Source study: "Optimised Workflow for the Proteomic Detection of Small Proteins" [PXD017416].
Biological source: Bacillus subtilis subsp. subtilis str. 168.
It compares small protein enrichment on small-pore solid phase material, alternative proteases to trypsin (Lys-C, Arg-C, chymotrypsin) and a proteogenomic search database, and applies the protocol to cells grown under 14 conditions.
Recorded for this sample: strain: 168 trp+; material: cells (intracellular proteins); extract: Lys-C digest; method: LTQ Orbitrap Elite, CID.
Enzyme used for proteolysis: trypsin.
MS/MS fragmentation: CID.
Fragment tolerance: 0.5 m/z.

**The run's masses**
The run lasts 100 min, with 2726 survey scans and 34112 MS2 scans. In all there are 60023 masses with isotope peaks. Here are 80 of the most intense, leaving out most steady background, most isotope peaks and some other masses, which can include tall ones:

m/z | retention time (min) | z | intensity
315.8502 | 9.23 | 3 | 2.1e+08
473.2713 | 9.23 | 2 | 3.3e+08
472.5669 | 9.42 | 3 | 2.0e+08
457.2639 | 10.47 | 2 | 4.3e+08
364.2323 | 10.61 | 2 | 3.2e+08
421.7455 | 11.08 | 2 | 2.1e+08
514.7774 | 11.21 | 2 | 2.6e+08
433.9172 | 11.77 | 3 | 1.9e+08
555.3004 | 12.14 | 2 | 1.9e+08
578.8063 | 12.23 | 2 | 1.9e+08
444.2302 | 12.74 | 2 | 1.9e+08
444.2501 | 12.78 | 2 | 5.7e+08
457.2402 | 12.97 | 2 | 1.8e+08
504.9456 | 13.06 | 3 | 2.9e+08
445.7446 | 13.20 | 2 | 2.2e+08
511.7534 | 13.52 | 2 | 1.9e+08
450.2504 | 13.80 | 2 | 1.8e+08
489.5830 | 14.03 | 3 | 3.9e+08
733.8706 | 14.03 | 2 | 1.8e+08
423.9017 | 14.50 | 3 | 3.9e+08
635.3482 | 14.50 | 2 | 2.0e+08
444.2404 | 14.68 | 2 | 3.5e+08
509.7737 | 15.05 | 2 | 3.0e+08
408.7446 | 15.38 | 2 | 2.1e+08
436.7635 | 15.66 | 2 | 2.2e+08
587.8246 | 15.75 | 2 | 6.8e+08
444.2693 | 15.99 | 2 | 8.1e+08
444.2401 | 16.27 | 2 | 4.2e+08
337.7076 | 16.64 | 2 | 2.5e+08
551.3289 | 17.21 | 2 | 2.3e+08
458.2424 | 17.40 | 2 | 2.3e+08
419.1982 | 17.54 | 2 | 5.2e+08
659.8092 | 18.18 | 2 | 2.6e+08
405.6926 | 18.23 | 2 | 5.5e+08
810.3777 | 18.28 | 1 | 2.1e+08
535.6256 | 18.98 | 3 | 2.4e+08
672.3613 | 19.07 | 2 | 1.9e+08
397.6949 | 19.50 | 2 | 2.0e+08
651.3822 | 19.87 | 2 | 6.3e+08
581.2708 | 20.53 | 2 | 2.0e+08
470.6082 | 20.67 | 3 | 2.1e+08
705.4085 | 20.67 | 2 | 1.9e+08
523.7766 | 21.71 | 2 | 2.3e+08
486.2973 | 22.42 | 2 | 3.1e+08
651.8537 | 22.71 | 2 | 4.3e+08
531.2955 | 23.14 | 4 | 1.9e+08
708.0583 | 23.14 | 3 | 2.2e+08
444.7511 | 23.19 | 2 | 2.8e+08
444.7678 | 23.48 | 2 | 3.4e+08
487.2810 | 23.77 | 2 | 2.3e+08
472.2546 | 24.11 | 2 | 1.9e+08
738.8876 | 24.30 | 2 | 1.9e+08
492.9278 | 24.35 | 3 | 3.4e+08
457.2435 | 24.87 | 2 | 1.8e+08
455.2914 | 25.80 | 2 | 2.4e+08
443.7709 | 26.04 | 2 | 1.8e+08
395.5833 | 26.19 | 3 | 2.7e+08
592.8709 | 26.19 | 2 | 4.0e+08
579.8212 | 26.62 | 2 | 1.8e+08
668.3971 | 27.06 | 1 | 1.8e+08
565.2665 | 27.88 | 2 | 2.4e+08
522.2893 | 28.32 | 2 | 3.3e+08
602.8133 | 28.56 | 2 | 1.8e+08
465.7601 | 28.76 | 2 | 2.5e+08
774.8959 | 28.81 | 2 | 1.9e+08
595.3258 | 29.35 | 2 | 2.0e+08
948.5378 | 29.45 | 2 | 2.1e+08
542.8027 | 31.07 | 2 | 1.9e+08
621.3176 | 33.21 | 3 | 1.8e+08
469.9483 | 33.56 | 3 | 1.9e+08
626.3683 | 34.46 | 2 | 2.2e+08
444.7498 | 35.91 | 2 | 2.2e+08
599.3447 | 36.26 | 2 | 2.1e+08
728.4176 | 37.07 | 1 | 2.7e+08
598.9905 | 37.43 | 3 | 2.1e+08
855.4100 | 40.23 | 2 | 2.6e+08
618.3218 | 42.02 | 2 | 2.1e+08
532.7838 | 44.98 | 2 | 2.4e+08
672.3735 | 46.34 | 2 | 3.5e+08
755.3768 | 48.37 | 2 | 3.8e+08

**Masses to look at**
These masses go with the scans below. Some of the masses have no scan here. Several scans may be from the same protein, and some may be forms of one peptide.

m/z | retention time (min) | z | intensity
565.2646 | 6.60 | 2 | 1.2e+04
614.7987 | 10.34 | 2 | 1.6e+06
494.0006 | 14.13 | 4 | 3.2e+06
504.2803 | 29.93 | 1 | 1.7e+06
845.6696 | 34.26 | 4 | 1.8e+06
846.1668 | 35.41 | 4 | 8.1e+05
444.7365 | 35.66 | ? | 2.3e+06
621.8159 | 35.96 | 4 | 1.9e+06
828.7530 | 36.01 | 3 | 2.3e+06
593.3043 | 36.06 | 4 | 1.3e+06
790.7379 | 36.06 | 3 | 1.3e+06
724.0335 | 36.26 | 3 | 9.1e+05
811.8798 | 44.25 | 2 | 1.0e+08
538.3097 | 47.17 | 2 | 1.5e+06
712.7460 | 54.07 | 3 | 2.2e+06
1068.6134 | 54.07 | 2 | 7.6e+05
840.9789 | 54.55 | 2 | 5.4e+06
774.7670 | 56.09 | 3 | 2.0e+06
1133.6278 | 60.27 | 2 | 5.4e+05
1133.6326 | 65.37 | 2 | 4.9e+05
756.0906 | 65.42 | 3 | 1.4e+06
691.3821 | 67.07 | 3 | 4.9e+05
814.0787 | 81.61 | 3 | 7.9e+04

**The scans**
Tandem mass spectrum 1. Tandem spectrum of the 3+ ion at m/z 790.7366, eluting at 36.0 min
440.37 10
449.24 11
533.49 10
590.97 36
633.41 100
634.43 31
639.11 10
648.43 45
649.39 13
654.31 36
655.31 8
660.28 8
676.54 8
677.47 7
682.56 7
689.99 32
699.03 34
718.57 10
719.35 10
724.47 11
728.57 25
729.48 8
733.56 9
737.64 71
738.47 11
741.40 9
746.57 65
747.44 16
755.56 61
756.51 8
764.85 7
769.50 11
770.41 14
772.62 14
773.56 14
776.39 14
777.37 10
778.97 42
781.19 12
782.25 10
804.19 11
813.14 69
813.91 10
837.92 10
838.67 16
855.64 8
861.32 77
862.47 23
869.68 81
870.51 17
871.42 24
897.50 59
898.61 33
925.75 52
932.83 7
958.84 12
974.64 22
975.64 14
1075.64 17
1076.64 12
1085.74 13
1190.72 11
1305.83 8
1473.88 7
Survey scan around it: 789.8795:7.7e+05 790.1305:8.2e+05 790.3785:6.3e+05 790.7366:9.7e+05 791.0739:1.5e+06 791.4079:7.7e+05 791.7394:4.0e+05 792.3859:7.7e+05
Fragment assignments: 449.24 b8^2, 533.49 b10^2, 590.97 b11^2, 633.41 y5, 634.43 y5 13C, 648.43 b12^2, 682.56 b6, 689.99 b13-18^2, 699.03 b13^2, 728.57 y13-18^2 or y6-18, 737.64 y13^2, 741.40 a7, 746.57 y6, 747.44 y6 13C, 755.56 b14^2, 769.50 b7, 813.14 b15^2, 869.68 b16^2, 897.50 b8, 898.61 b8 13C, 974.64 y8, 975.64 y8 13C, 1075.64 y9, 1076.64 y9 13C, 1085.74 y19^2, 1190.72 y10, 1305.83 y11, 1473.88 y13
Best match: TVSRHTSQPADDTLDIPTFLR, 99%

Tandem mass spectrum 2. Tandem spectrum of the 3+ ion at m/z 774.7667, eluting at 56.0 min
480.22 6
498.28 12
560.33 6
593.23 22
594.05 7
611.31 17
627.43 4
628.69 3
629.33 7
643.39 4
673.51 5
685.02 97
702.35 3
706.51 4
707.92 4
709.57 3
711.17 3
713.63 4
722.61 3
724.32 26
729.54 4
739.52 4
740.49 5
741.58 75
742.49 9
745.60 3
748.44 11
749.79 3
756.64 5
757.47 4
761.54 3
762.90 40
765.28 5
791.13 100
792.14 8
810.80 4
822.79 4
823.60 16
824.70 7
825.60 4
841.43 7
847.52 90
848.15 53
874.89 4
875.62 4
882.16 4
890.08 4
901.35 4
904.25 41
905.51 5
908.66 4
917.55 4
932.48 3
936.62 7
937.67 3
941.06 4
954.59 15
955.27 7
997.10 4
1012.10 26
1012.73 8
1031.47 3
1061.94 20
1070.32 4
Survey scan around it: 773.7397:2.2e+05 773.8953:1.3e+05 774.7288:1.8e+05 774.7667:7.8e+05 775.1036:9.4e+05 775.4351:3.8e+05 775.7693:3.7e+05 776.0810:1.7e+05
Fragment assignments: 498.28 b5-18, 611.31 b6-18, 629.33 b6, 685.02 y11^2, 724.32 b7-18, 741.58 y12^2, 791.13 y13^2, 841.43 b8, 847.52 y14^2, 904.25 y15^2, 954.59 b9 or y16^2, 1012.10 y17^2, 1061.94 y18^2
Best match: EAVDTLIVIPNDRILE(+57.02)IVDK, 20% or EAVDTLIVIPND(+57.02)RILEIVDK, 10% or EAVDTLIVIPNDRILEIVD(+57.02)K, 10%

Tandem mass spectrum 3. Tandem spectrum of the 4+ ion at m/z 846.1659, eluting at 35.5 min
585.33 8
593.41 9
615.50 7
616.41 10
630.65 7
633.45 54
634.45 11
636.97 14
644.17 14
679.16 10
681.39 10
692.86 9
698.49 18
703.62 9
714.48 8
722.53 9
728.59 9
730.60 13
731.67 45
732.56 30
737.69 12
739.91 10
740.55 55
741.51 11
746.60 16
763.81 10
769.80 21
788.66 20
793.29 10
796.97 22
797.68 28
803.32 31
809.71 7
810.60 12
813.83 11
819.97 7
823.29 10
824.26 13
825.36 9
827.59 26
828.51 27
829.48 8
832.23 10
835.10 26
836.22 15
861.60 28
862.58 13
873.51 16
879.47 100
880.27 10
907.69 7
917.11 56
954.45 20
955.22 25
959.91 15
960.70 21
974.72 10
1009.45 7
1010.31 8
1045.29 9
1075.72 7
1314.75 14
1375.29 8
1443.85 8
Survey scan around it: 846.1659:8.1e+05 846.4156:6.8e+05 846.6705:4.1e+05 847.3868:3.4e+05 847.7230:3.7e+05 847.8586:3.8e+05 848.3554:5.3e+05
Fragment assignments: 615.50 y5-18, 616.41 y5-17, 633.45 y5, 634.45 y5 13C, 636.97 b16^3, 737.69 y13^2, 740.55 a6, 746.60 y6, 803.32 b21^3, 861.60 y7, 862.58 y7 13C, 879.47 b23^3 or b7-17, 917.11 b24^3, 954.45 b16^2, 974.72 y8, 1010.31 b8, 1075.72 y9
Best match: REEPQQQNTVSRHTSQ(+0.98)PADDTLDIPTFLR at M+1, 40% or REEPQ(+0.98)QQNTVSRHTSQPADDTLDIPTFLR at M+1, 30%

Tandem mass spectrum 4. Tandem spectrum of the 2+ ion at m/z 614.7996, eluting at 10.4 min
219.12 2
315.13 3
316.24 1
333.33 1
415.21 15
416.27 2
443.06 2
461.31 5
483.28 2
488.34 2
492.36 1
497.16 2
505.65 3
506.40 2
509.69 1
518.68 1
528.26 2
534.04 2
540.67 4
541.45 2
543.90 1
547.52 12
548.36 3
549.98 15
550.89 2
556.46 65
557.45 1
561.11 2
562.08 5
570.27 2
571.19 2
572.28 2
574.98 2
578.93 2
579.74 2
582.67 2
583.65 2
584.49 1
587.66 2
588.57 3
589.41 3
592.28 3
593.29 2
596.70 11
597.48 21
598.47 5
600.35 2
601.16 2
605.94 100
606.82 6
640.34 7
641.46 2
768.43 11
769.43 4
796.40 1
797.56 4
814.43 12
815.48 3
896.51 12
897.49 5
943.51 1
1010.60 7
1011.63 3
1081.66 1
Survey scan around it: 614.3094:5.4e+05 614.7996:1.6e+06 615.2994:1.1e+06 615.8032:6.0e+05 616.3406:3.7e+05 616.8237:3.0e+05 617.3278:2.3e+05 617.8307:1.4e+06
Fragment assignments: 219.12 y2, 315.13 y3-18, 415.21 b3, 416.27 b3 13C, 461.31 y4, 547.52 b9-18^2, 556.46 b9^2, 572.28 y5-17, 589.41 y5, 605.94 prec-18^2, 640.34 b5, 641.46 b5 13C, 768.43 b6, 769.43 b6 13C, 814.43 y7, 815.48 y7 13C, 896.51 b7, 897.49 b7 13C, 1010.60 b8, 1011.63 b8 13C
Best match: REEPQQQNTV, 99%

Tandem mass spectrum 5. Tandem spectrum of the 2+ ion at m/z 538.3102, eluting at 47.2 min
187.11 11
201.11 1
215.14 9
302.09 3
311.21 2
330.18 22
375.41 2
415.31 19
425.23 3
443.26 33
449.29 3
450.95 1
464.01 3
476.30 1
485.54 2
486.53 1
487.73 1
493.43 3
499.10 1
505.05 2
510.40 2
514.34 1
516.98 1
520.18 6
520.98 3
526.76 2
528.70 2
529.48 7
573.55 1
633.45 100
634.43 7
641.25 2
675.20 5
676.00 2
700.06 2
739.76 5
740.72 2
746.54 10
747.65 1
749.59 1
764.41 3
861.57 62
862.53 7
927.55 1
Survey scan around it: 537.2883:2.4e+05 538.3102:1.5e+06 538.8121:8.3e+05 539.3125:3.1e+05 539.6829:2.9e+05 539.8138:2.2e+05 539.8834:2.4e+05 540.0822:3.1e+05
Fragment assignments: 187.11 a2, 215.14 b2, 302.09 a3, 330.18 b3, 415.31 a4, 425.23 b4-18, 443.26 b4, 529.48 prec-18^2, 633.45 y5, 634.43 y5 13C, 746.54 y6, 747.65 y6 13C, 861.57 y7, 862.53 y7 13C
Best match: TLDIPTFLR, 99%

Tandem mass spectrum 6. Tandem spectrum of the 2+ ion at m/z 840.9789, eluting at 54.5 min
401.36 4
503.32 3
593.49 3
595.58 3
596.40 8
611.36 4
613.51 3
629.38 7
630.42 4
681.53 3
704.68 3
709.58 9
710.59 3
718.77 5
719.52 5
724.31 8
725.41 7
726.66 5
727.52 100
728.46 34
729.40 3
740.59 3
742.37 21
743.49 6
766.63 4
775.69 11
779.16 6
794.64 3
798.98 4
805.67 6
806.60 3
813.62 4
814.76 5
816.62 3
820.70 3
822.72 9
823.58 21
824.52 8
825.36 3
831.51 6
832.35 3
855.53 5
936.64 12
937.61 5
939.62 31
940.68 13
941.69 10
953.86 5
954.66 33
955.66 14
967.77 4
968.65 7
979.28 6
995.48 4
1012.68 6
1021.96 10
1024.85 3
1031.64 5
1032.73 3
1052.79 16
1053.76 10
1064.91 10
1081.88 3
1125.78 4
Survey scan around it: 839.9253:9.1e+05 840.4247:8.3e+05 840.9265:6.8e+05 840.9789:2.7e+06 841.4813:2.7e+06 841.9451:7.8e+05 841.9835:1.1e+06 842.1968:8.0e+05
Fragment assignments: 401.36 y3, 611.36 b6-18, 629.38 b6, 630.42 y5, 727.52 y6, 728.46 y6 13C, 742.37 b7, 743.49 b7 13C, 775.69 b14^2, 823.58 y7-17 or b8-18, 936.64 b9-18, 937.61 b9-18 13C, 939.62 y8, 940.68 y8 13C, 954.66 b9, 955.66 b9 13C, 1052.79 y9, 1053.76 y9 13C
Best match: EAVDTLIVIPNDRIL, 99%

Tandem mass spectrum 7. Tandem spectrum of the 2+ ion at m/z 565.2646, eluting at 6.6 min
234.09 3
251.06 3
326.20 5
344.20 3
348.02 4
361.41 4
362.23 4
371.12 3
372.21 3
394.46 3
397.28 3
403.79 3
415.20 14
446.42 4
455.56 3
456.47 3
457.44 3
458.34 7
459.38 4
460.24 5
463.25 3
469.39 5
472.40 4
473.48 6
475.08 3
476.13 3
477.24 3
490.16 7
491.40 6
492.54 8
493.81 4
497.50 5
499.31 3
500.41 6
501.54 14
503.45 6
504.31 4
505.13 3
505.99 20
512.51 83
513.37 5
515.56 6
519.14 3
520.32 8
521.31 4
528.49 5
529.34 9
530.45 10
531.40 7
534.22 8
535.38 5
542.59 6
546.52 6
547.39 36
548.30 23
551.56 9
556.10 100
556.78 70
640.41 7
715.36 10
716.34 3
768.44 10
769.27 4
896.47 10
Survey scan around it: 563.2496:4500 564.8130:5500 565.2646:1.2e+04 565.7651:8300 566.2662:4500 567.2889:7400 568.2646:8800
Against scan 4, the neutral mass is about 99.07 Da lighter. Shared peaks include that scan's b3, b5, b6 and b7. Moved by the same mass: that scan's y4 to 362.23 (y3 here), y7 to 715.36 (y6 here).
Fragment assignments: 234.09 y2, 344.20 y3-18, 362.23 y3, 397.28 b3-18, 415.20 b3, 505.99 b8^2, 556.10 prec-18^2, 640.41 b5, 715.36 y6, 716.34 y6 13C, 768.44 b6, 769.27 b6 13C, 896.47 b7
Best match: REEPQQQNT, 98%

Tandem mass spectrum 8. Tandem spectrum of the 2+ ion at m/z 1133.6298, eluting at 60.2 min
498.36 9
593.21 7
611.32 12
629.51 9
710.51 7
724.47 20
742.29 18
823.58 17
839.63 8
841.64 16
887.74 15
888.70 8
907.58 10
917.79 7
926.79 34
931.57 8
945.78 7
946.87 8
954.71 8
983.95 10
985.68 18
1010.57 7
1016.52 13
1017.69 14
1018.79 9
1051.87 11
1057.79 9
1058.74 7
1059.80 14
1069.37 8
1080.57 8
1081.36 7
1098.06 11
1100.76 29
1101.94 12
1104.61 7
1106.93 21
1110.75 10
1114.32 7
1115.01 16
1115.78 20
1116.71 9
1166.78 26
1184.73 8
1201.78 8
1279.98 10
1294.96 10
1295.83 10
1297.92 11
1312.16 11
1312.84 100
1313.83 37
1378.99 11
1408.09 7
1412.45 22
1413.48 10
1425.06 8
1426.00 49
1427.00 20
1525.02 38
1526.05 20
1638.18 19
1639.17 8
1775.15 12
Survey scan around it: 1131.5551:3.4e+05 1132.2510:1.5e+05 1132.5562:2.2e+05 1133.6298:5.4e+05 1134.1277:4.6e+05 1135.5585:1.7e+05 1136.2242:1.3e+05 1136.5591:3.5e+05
Compared with scan 6, this peptide measures about 585.30 Da heavier. The peaks in common include that scan's b6 and b9. Moved by the same mass: that scan's y6 to 1312.84 (y11 here), y8 to 1525.02 (y13 here), y9 to 1638.18 (y14 here).
Fragment assignments: 498.36 b5-18, 629.51 b6, 710.51 b13-18^2, 724.47 b7-18, 823.58 b8-18, 841.64 b8, 917.79 y16-18^2, 926.79 y16^2, 954.71 b9, 985.68 y8, 1051.87 b10 or b19-18^2, 1069.37 y19^2, 1100.76 y9, 1101.94 y9 13C, 1166.78 b11, 1295.83 y11-17, 1312.84 y11, 1313.83 y11 13C, 1408.09 y12-18, 1426.00 y12, 1427.00 y12 13C, 1525.02 y13, 1526.05 y13 13C, 1638.18 y14, 1639.17 y14 13C, 1775.15 b16-18
Best match: EAVDTLIVIPN(+0.98)DRILEIVDK, 98%

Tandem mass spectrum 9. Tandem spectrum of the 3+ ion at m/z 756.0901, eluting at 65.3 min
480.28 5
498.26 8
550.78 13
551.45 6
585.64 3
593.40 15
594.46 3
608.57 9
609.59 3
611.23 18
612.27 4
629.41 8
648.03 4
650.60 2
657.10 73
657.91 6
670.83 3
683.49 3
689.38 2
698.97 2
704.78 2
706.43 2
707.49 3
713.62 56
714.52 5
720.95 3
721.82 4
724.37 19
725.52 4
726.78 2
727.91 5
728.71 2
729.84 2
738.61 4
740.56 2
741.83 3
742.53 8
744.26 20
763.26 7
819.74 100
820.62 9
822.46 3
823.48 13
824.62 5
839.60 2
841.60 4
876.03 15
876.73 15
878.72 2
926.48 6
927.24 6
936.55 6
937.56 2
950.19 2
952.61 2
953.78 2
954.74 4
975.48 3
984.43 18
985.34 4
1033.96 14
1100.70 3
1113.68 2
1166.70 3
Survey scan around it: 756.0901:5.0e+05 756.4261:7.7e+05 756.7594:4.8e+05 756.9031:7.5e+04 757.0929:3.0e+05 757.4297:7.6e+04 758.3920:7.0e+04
The same neutral mass as scan 8, in a different charge state, but 5 min later. Recurring here: scan 8's b6, b8, b11 and y9.
Fragment assignments: 498.26 b5-18, 550.78 y9^2, 608.57 y10^2, 611.23 b6-18, 612.27 b6-18 13C, 629.41 b6, 657.10 y11^2, 713.62 y12^2, 724.37 b7-18, 725.52 b7-18 13C, 742.53 b7, 819.74 y14^2, 823.48 b8-18 or b15-18^2, 841.60 b8, 876.03 y15^2, 936.55 b9-18, 937.56 b9-18 13C, 984.43 y17^2, 1033.96 y18^2, 1100.70 y9, 1166.70 b11
Best match: EAVDTLIVIPN(+0.98)DRILEIVDK, 98%

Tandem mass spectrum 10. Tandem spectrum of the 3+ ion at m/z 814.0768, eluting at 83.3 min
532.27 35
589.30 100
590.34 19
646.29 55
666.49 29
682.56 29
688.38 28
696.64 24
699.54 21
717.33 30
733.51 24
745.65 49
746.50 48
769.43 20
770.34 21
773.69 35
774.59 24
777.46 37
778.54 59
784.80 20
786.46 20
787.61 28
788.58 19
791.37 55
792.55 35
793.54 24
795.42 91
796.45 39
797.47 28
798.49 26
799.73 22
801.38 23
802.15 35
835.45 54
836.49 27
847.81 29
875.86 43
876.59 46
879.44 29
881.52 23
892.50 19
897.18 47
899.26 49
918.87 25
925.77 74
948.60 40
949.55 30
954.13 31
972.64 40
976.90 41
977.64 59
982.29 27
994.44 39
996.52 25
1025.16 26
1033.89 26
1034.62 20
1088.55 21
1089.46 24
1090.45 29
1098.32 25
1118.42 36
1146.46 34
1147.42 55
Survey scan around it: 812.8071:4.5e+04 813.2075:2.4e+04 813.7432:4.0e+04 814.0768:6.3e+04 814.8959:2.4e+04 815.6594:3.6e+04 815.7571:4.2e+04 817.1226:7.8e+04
Fragment assignments: 532.27 y4, 688.38 y5, 696.64 b13^2, 795.42 y13^2, 801.38 y6, 948.60 y7, 949.55 y7 13C, 994.44 y17^2, 1090.45 b19^2, 1146.46 y9, 1147.42 b20^2
Best match: HTSQPADDTLDIPTFLRNR(+0.98)NK, 85% or HTSQPADDTLDIPTFLR(+0.98)NRNK, 10%

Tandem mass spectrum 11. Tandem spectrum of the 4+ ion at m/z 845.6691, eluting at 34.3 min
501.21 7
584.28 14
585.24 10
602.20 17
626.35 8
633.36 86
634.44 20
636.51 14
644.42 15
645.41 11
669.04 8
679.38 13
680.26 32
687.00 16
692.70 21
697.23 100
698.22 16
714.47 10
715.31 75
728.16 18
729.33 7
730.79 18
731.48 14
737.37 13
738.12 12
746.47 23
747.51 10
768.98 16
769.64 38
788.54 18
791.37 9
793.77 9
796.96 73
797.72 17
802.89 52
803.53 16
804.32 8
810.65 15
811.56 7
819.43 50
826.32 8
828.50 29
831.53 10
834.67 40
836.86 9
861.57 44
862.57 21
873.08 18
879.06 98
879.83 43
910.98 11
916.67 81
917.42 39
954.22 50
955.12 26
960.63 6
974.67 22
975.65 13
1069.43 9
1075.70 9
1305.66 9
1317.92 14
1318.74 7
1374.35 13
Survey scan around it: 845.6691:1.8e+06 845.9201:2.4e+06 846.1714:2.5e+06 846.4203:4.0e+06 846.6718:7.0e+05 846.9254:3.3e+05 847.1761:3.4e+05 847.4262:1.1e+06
Against scan 1, the neutral mass is about 1009.46 Da heavier. The peaks in common include that scan's y5, y6, y8, y9 and y11. Moved by the same mass, divided by the ion's charge: scan 1's b8^2 to 954.22 (b16^2 here), b15^2 to 1317.92 (b23^2 here), b16^2 to 1374.35 (b24^2 here).
Fragment assignments: 633.36 y5, 634.44 y5 13C, 636.51 b16^3, 669.04 b17^3, 692.70 b18^3, 746.47 y6, 747.51 y6 13C, 802.89 b21^3, 861.57 y7, 862.57 y7 13C, 879.06 b23^3, 916.67 b24^3, 954.22 b16^2, 974.67 y8, 975.65 y8 13C, 1069.43 b28^3 or y28-18^3, 1075.70 y9, 1305.66 y11, 1317.92 b23^2, 1374.35 b24^2
Best match: REEPQQQNTVSRHTSQPADDTLDIPTFLR, 90%

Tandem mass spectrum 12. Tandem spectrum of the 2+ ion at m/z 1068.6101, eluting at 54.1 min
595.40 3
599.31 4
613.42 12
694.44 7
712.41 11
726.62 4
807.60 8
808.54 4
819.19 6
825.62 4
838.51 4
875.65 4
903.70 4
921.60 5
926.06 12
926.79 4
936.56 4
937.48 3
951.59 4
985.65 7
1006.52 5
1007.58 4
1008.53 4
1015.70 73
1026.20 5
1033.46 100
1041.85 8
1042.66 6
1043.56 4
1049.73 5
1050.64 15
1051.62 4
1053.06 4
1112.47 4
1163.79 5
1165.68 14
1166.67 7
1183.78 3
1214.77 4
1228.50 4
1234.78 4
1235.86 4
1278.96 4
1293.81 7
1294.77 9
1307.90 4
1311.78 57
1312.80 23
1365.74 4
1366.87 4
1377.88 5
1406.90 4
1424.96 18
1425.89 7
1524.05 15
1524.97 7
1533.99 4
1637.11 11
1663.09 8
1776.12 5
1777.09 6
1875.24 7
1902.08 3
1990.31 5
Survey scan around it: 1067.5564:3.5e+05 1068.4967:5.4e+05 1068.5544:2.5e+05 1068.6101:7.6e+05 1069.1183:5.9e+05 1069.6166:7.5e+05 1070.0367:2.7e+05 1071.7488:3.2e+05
Fragment assignments: 595.40 b6-18, 613.42 b6, 712.41 b7, 807.60 b8-18, 808.54 b8-18 13C, 819.19 y14^2, 825.62 b8, 875.65 y15^2, 926.06 y16^2, 985.65 y8, 1033.46 y18^2, 1214.77 y10, 1293.81 y11-18, 1294.77 y11-17, 1307.90 b12, 1311.78 y11, 1312.80 y11 13C, 1406.90 y12-18, 1424.96 y12, 1425.89 y12 13C, 1524.05 y13, 1524.97 y13 13C, 1533.99 b14, 1637.11 y14, 1663.09 b15, 1776.12 b16, 1777.09 b16 13C, 1875.24 b17, 1990.31 b18
Best match: AVDTLIVIPNDRILEIVDK, 99%

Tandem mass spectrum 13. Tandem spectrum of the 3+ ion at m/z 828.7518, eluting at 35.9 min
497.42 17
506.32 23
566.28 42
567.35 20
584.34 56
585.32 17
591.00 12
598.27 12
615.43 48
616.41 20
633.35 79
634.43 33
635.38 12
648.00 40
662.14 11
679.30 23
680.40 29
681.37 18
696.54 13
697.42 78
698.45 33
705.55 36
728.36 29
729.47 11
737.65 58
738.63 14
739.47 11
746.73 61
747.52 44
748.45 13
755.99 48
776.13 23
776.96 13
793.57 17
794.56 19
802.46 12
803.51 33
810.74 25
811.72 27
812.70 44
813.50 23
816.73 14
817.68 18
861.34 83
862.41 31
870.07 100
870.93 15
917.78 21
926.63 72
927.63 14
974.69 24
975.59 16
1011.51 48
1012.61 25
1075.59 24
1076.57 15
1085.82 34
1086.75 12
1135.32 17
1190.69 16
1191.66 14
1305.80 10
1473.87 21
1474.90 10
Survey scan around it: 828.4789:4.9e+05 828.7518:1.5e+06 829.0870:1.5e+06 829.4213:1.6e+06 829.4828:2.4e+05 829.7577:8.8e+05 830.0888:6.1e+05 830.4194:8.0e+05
Against scan 1, this peptide measures about 114.05 Da heavier. Shared peaks include scan 1's y5, y8, y9, y10, y11, y13, y13^2 and y19^2. Shifted by that mass, divided by the ion's charge: scan 1's b8 to 1011.51 (b9 here), b8^2 to 506.32 (b9^2 here), b11^2 to 648.00 (b12^2 here), b12^2 to 705.55 (b13^2 here), b13^2 to 755.99 (b14^2 here).
Fragment assignments: 506.32 b9^2, 633.35 y5, 634.43 y5 13C, 648.00 b12^2, 696.54 b13-18^2, 705.55 b13^2, 728.36 y6-18 or y13-18^2, 737.65 y13^2, 746.73 y6 or b14-18^2, 755.99 b14^2, 803.51 b15-18^2, 812.70 b15^2, 861.34 y7, 862.41 y7 13C, 870.07 b16^2, 926.63 b17^2, 974.69 y8, 975.59 y8 13C, 1011.51 b9, 1012.61 b9 13C, 1075.59 y9, 1076.57 y9 13C, 1085.82 y19^2, 1135.32 y20^2, 1190.69 y10, 1191.66 y10 13C, 1305.80 y11, 1473.87 y13, 1474.90 y13 13C
Best match: NTVSRHTSQPADDTLDIPTFLR, 90%

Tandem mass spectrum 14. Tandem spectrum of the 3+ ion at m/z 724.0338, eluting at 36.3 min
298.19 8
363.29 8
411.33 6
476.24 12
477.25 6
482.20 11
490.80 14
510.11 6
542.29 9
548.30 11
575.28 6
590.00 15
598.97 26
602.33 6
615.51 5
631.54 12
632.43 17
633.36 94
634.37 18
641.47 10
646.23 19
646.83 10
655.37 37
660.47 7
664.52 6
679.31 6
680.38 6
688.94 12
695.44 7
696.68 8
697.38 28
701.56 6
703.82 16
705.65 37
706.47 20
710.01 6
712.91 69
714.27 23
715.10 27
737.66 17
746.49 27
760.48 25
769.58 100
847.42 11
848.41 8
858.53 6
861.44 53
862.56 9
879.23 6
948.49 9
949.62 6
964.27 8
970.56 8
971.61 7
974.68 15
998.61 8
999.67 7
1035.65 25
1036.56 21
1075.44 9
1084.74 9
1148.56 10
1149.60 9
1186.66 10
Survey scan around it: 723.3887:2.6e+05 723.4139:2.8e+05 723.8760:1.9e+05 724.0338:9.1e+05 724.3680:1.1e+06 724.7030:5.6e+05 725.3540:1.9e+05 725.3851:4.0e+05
Compared with scan 1, this peptide measures about 200.11 Da lighter. The peaks in common include that scan's y5, y6, y8 and y13^2. Moved by the same mass, divided by the ion's charge: that scan's b8 to 697.38 (b6 here), b11^2 to 490.80 (b9^2 here), b12^2 to 548.30 (b10^2 here), b13^2 to 598.97 (b11^2 here), b14^2 to 655.37 (b12^2 here).
Fragment assignments: 363.29 b3-18, 490.80 b9^2, 548.30 b10^2, 590.00 b11-18^2, 598.97 b11^2, 633.36 y5, 634.37 y5 13C, 655.37 b12^2, 679.31 b6-18, 688.94 y12^2, 697.38 b6, 703.82 b13-18^2, 712.91 b13^2, 737.66 y13^2, 746.49 y6, 760.48 b14-18^2, 769.58 b14^2, 847.42 b8-18, 861.44 y7, 862.56 y7 13C, 964.27 y17^2, 974.68 y8, 998.61 b18^2
Best match: SRHTSQPADDTLDIPTFLR, 99%

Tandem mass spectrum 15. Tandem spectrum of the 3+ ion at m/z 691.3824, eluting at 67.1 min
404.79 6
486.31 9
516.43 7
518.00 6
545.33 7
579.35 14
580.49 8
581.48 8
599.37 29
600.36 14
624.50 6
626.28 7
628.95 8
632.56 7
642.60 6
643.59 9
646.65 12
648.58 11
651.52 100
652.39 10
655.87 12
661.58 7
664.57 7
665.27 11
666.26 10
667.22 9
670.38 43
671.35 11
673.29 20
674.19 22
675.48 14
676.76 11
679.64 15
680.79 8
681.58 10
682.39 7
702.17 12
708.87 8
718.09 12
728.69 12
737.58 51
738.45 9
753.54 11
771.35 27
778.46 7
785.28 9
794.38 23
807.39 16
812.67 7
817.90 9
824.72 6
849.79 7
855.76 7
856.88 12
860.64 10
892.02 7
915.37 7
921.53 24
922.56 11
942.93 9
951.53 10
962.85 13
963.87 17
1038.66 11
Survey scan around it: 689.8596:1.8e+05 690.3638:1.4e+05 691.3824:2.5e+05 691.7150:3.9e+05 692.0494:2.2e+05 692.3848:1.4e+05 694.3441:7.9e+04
Fragment assignments: 486.31 b5, 579.35 y5, 599.37 b6, 600.36 b6 13C, 624.50 b13-18^2, 651.52 y12^2, 670.38 b7, 671.35 b7 13C, 702.17 y13^2, 737.58 y14^2, 771.35 b8, 807.39 y7, 921.53 y8, 922.56 y8 13C, 951.53 y18^2, 1038.66 b11
Best match: GISDLIATPGLINLDFADVK, 90%

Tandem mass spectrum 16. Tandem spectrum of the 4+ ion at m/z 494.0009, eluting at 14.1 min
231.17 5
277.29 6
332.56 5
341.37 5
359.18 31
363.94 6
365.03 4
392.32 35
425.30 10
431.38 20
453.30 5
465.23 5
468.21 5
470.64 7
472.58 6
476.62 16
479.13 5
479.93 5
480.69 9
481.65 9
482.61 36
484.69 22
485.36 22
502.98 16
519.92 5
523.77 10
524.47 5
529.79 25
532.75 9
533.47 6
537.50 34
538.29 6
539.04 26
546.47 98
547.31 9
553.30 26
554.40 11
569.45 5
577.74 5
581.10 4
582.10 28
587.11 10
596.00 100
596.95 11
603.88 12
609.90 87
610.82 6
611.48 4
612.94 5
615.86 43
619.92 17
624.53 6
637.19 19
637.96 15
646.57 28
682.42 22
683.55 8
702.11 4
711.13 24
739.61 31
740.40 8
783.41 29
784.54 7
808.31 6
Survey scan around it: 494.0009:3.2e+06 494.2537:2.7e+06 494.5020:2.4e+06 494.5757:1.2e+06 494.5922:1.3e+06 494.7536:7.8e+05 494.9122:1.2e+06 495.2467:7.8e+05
Fragment assignments: 359.18 y3, 392.32 y7^2, 431.38 b11^3, 485.36 y9^2, 502.98 b8^2, 537.50 b9-18^2, 546.47 b9^2, 553.30 y5, 554.40 y5 13C, 596.00 b10^2, 609.90 b16^3, 646.57 b11^2, 682.42 y6, 683.55 y6 13C, 711.13 b12^2, 739.61 b13^2, 783.41 y7, 784.54 y7 13C
Best match: NRRLFTSESVTEGHPDK, 99%

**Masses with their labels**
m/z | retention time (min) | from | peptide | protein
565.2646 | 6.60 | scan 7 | REEPQQQNT | ftsZ
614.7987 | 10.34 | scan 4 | REEPQQQNTV | ftsZ
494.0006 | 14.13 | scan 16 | NRRLFTSESVTEGHPDK | metK
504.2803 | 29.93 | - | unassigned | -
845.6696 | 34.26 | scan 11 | REEPQQQNTVSRHTSQPADDTLDIPTFLR | ftsZ
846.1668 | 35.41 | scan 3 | REEPQQQNTVSRHTSQ(+0.98)PADDTLDIPTFLR at M+1 (only a guess) | ftsZ, if the peptide is right
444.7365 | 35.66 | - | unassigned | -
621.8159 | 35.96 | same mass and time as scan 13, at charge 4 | NTVSRHTSQPADDTLDIPTFLR | ftsZ
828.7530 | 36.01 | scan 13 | NTVSRHTSQPADDTLDIPTFLR | ftsZ
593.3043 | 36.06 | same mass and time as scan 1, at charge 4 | TVSRHTSQPADDTLDIPTFLR | ftsZ
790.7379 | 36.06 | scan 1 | TVSRHTSQPADDTLDIPTFLR | ftsZ
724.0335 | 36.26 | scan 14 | SRHTSQPADDTLDIPTFLR | ftsZ
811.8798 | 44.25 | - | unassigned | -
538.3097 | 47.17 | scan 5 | TLDIPTFLR | ftsZ
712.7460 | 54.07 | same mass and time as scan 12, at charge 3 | AVDTLIVIPNDRILEIVDK | ftsZ
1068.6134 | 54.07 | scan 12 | AVDTLIVIPNDRILEIVDK | ftsZ
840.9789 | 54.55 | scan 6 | EAVDTLIVIPNDRIL | ftsZ
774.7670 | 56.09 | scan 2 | EAVDTLIVIPNDRILE(+57.02)IVDK (only a guess) | ftsZ, if the peptide is right
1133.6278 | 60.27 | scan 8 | EAVDTLIVIPN(+0.98)DRILEIVDK | ftsZ
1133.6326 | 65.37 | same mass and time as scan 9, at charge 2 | EAVDTLIVIPN(+0.98)DRILEIVDK | ftsZ
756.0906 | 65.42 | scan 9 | EAVDTLIVIPN(+0.98)DRILEIVDK | ftsZ
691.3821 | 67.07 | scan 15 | GISDLIATPGLINLDFADVK | ftsZ
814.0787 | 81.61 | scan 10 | HTSQPADDTLDIPTFLRNR(+0.98)NK (site uncertain) | ftsZ

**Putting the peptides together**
- Scans 1, 4, 5, 6, 7, 8, 9, 10, 11, 12, 13, 14 and 15: 12 peptides of Cell division protein FtsZ (ftsZ, P17865). These scans cover residues 156-175, 196-215 and 348-380 of its 382 residues. Scans 2 and 3 may belong here too.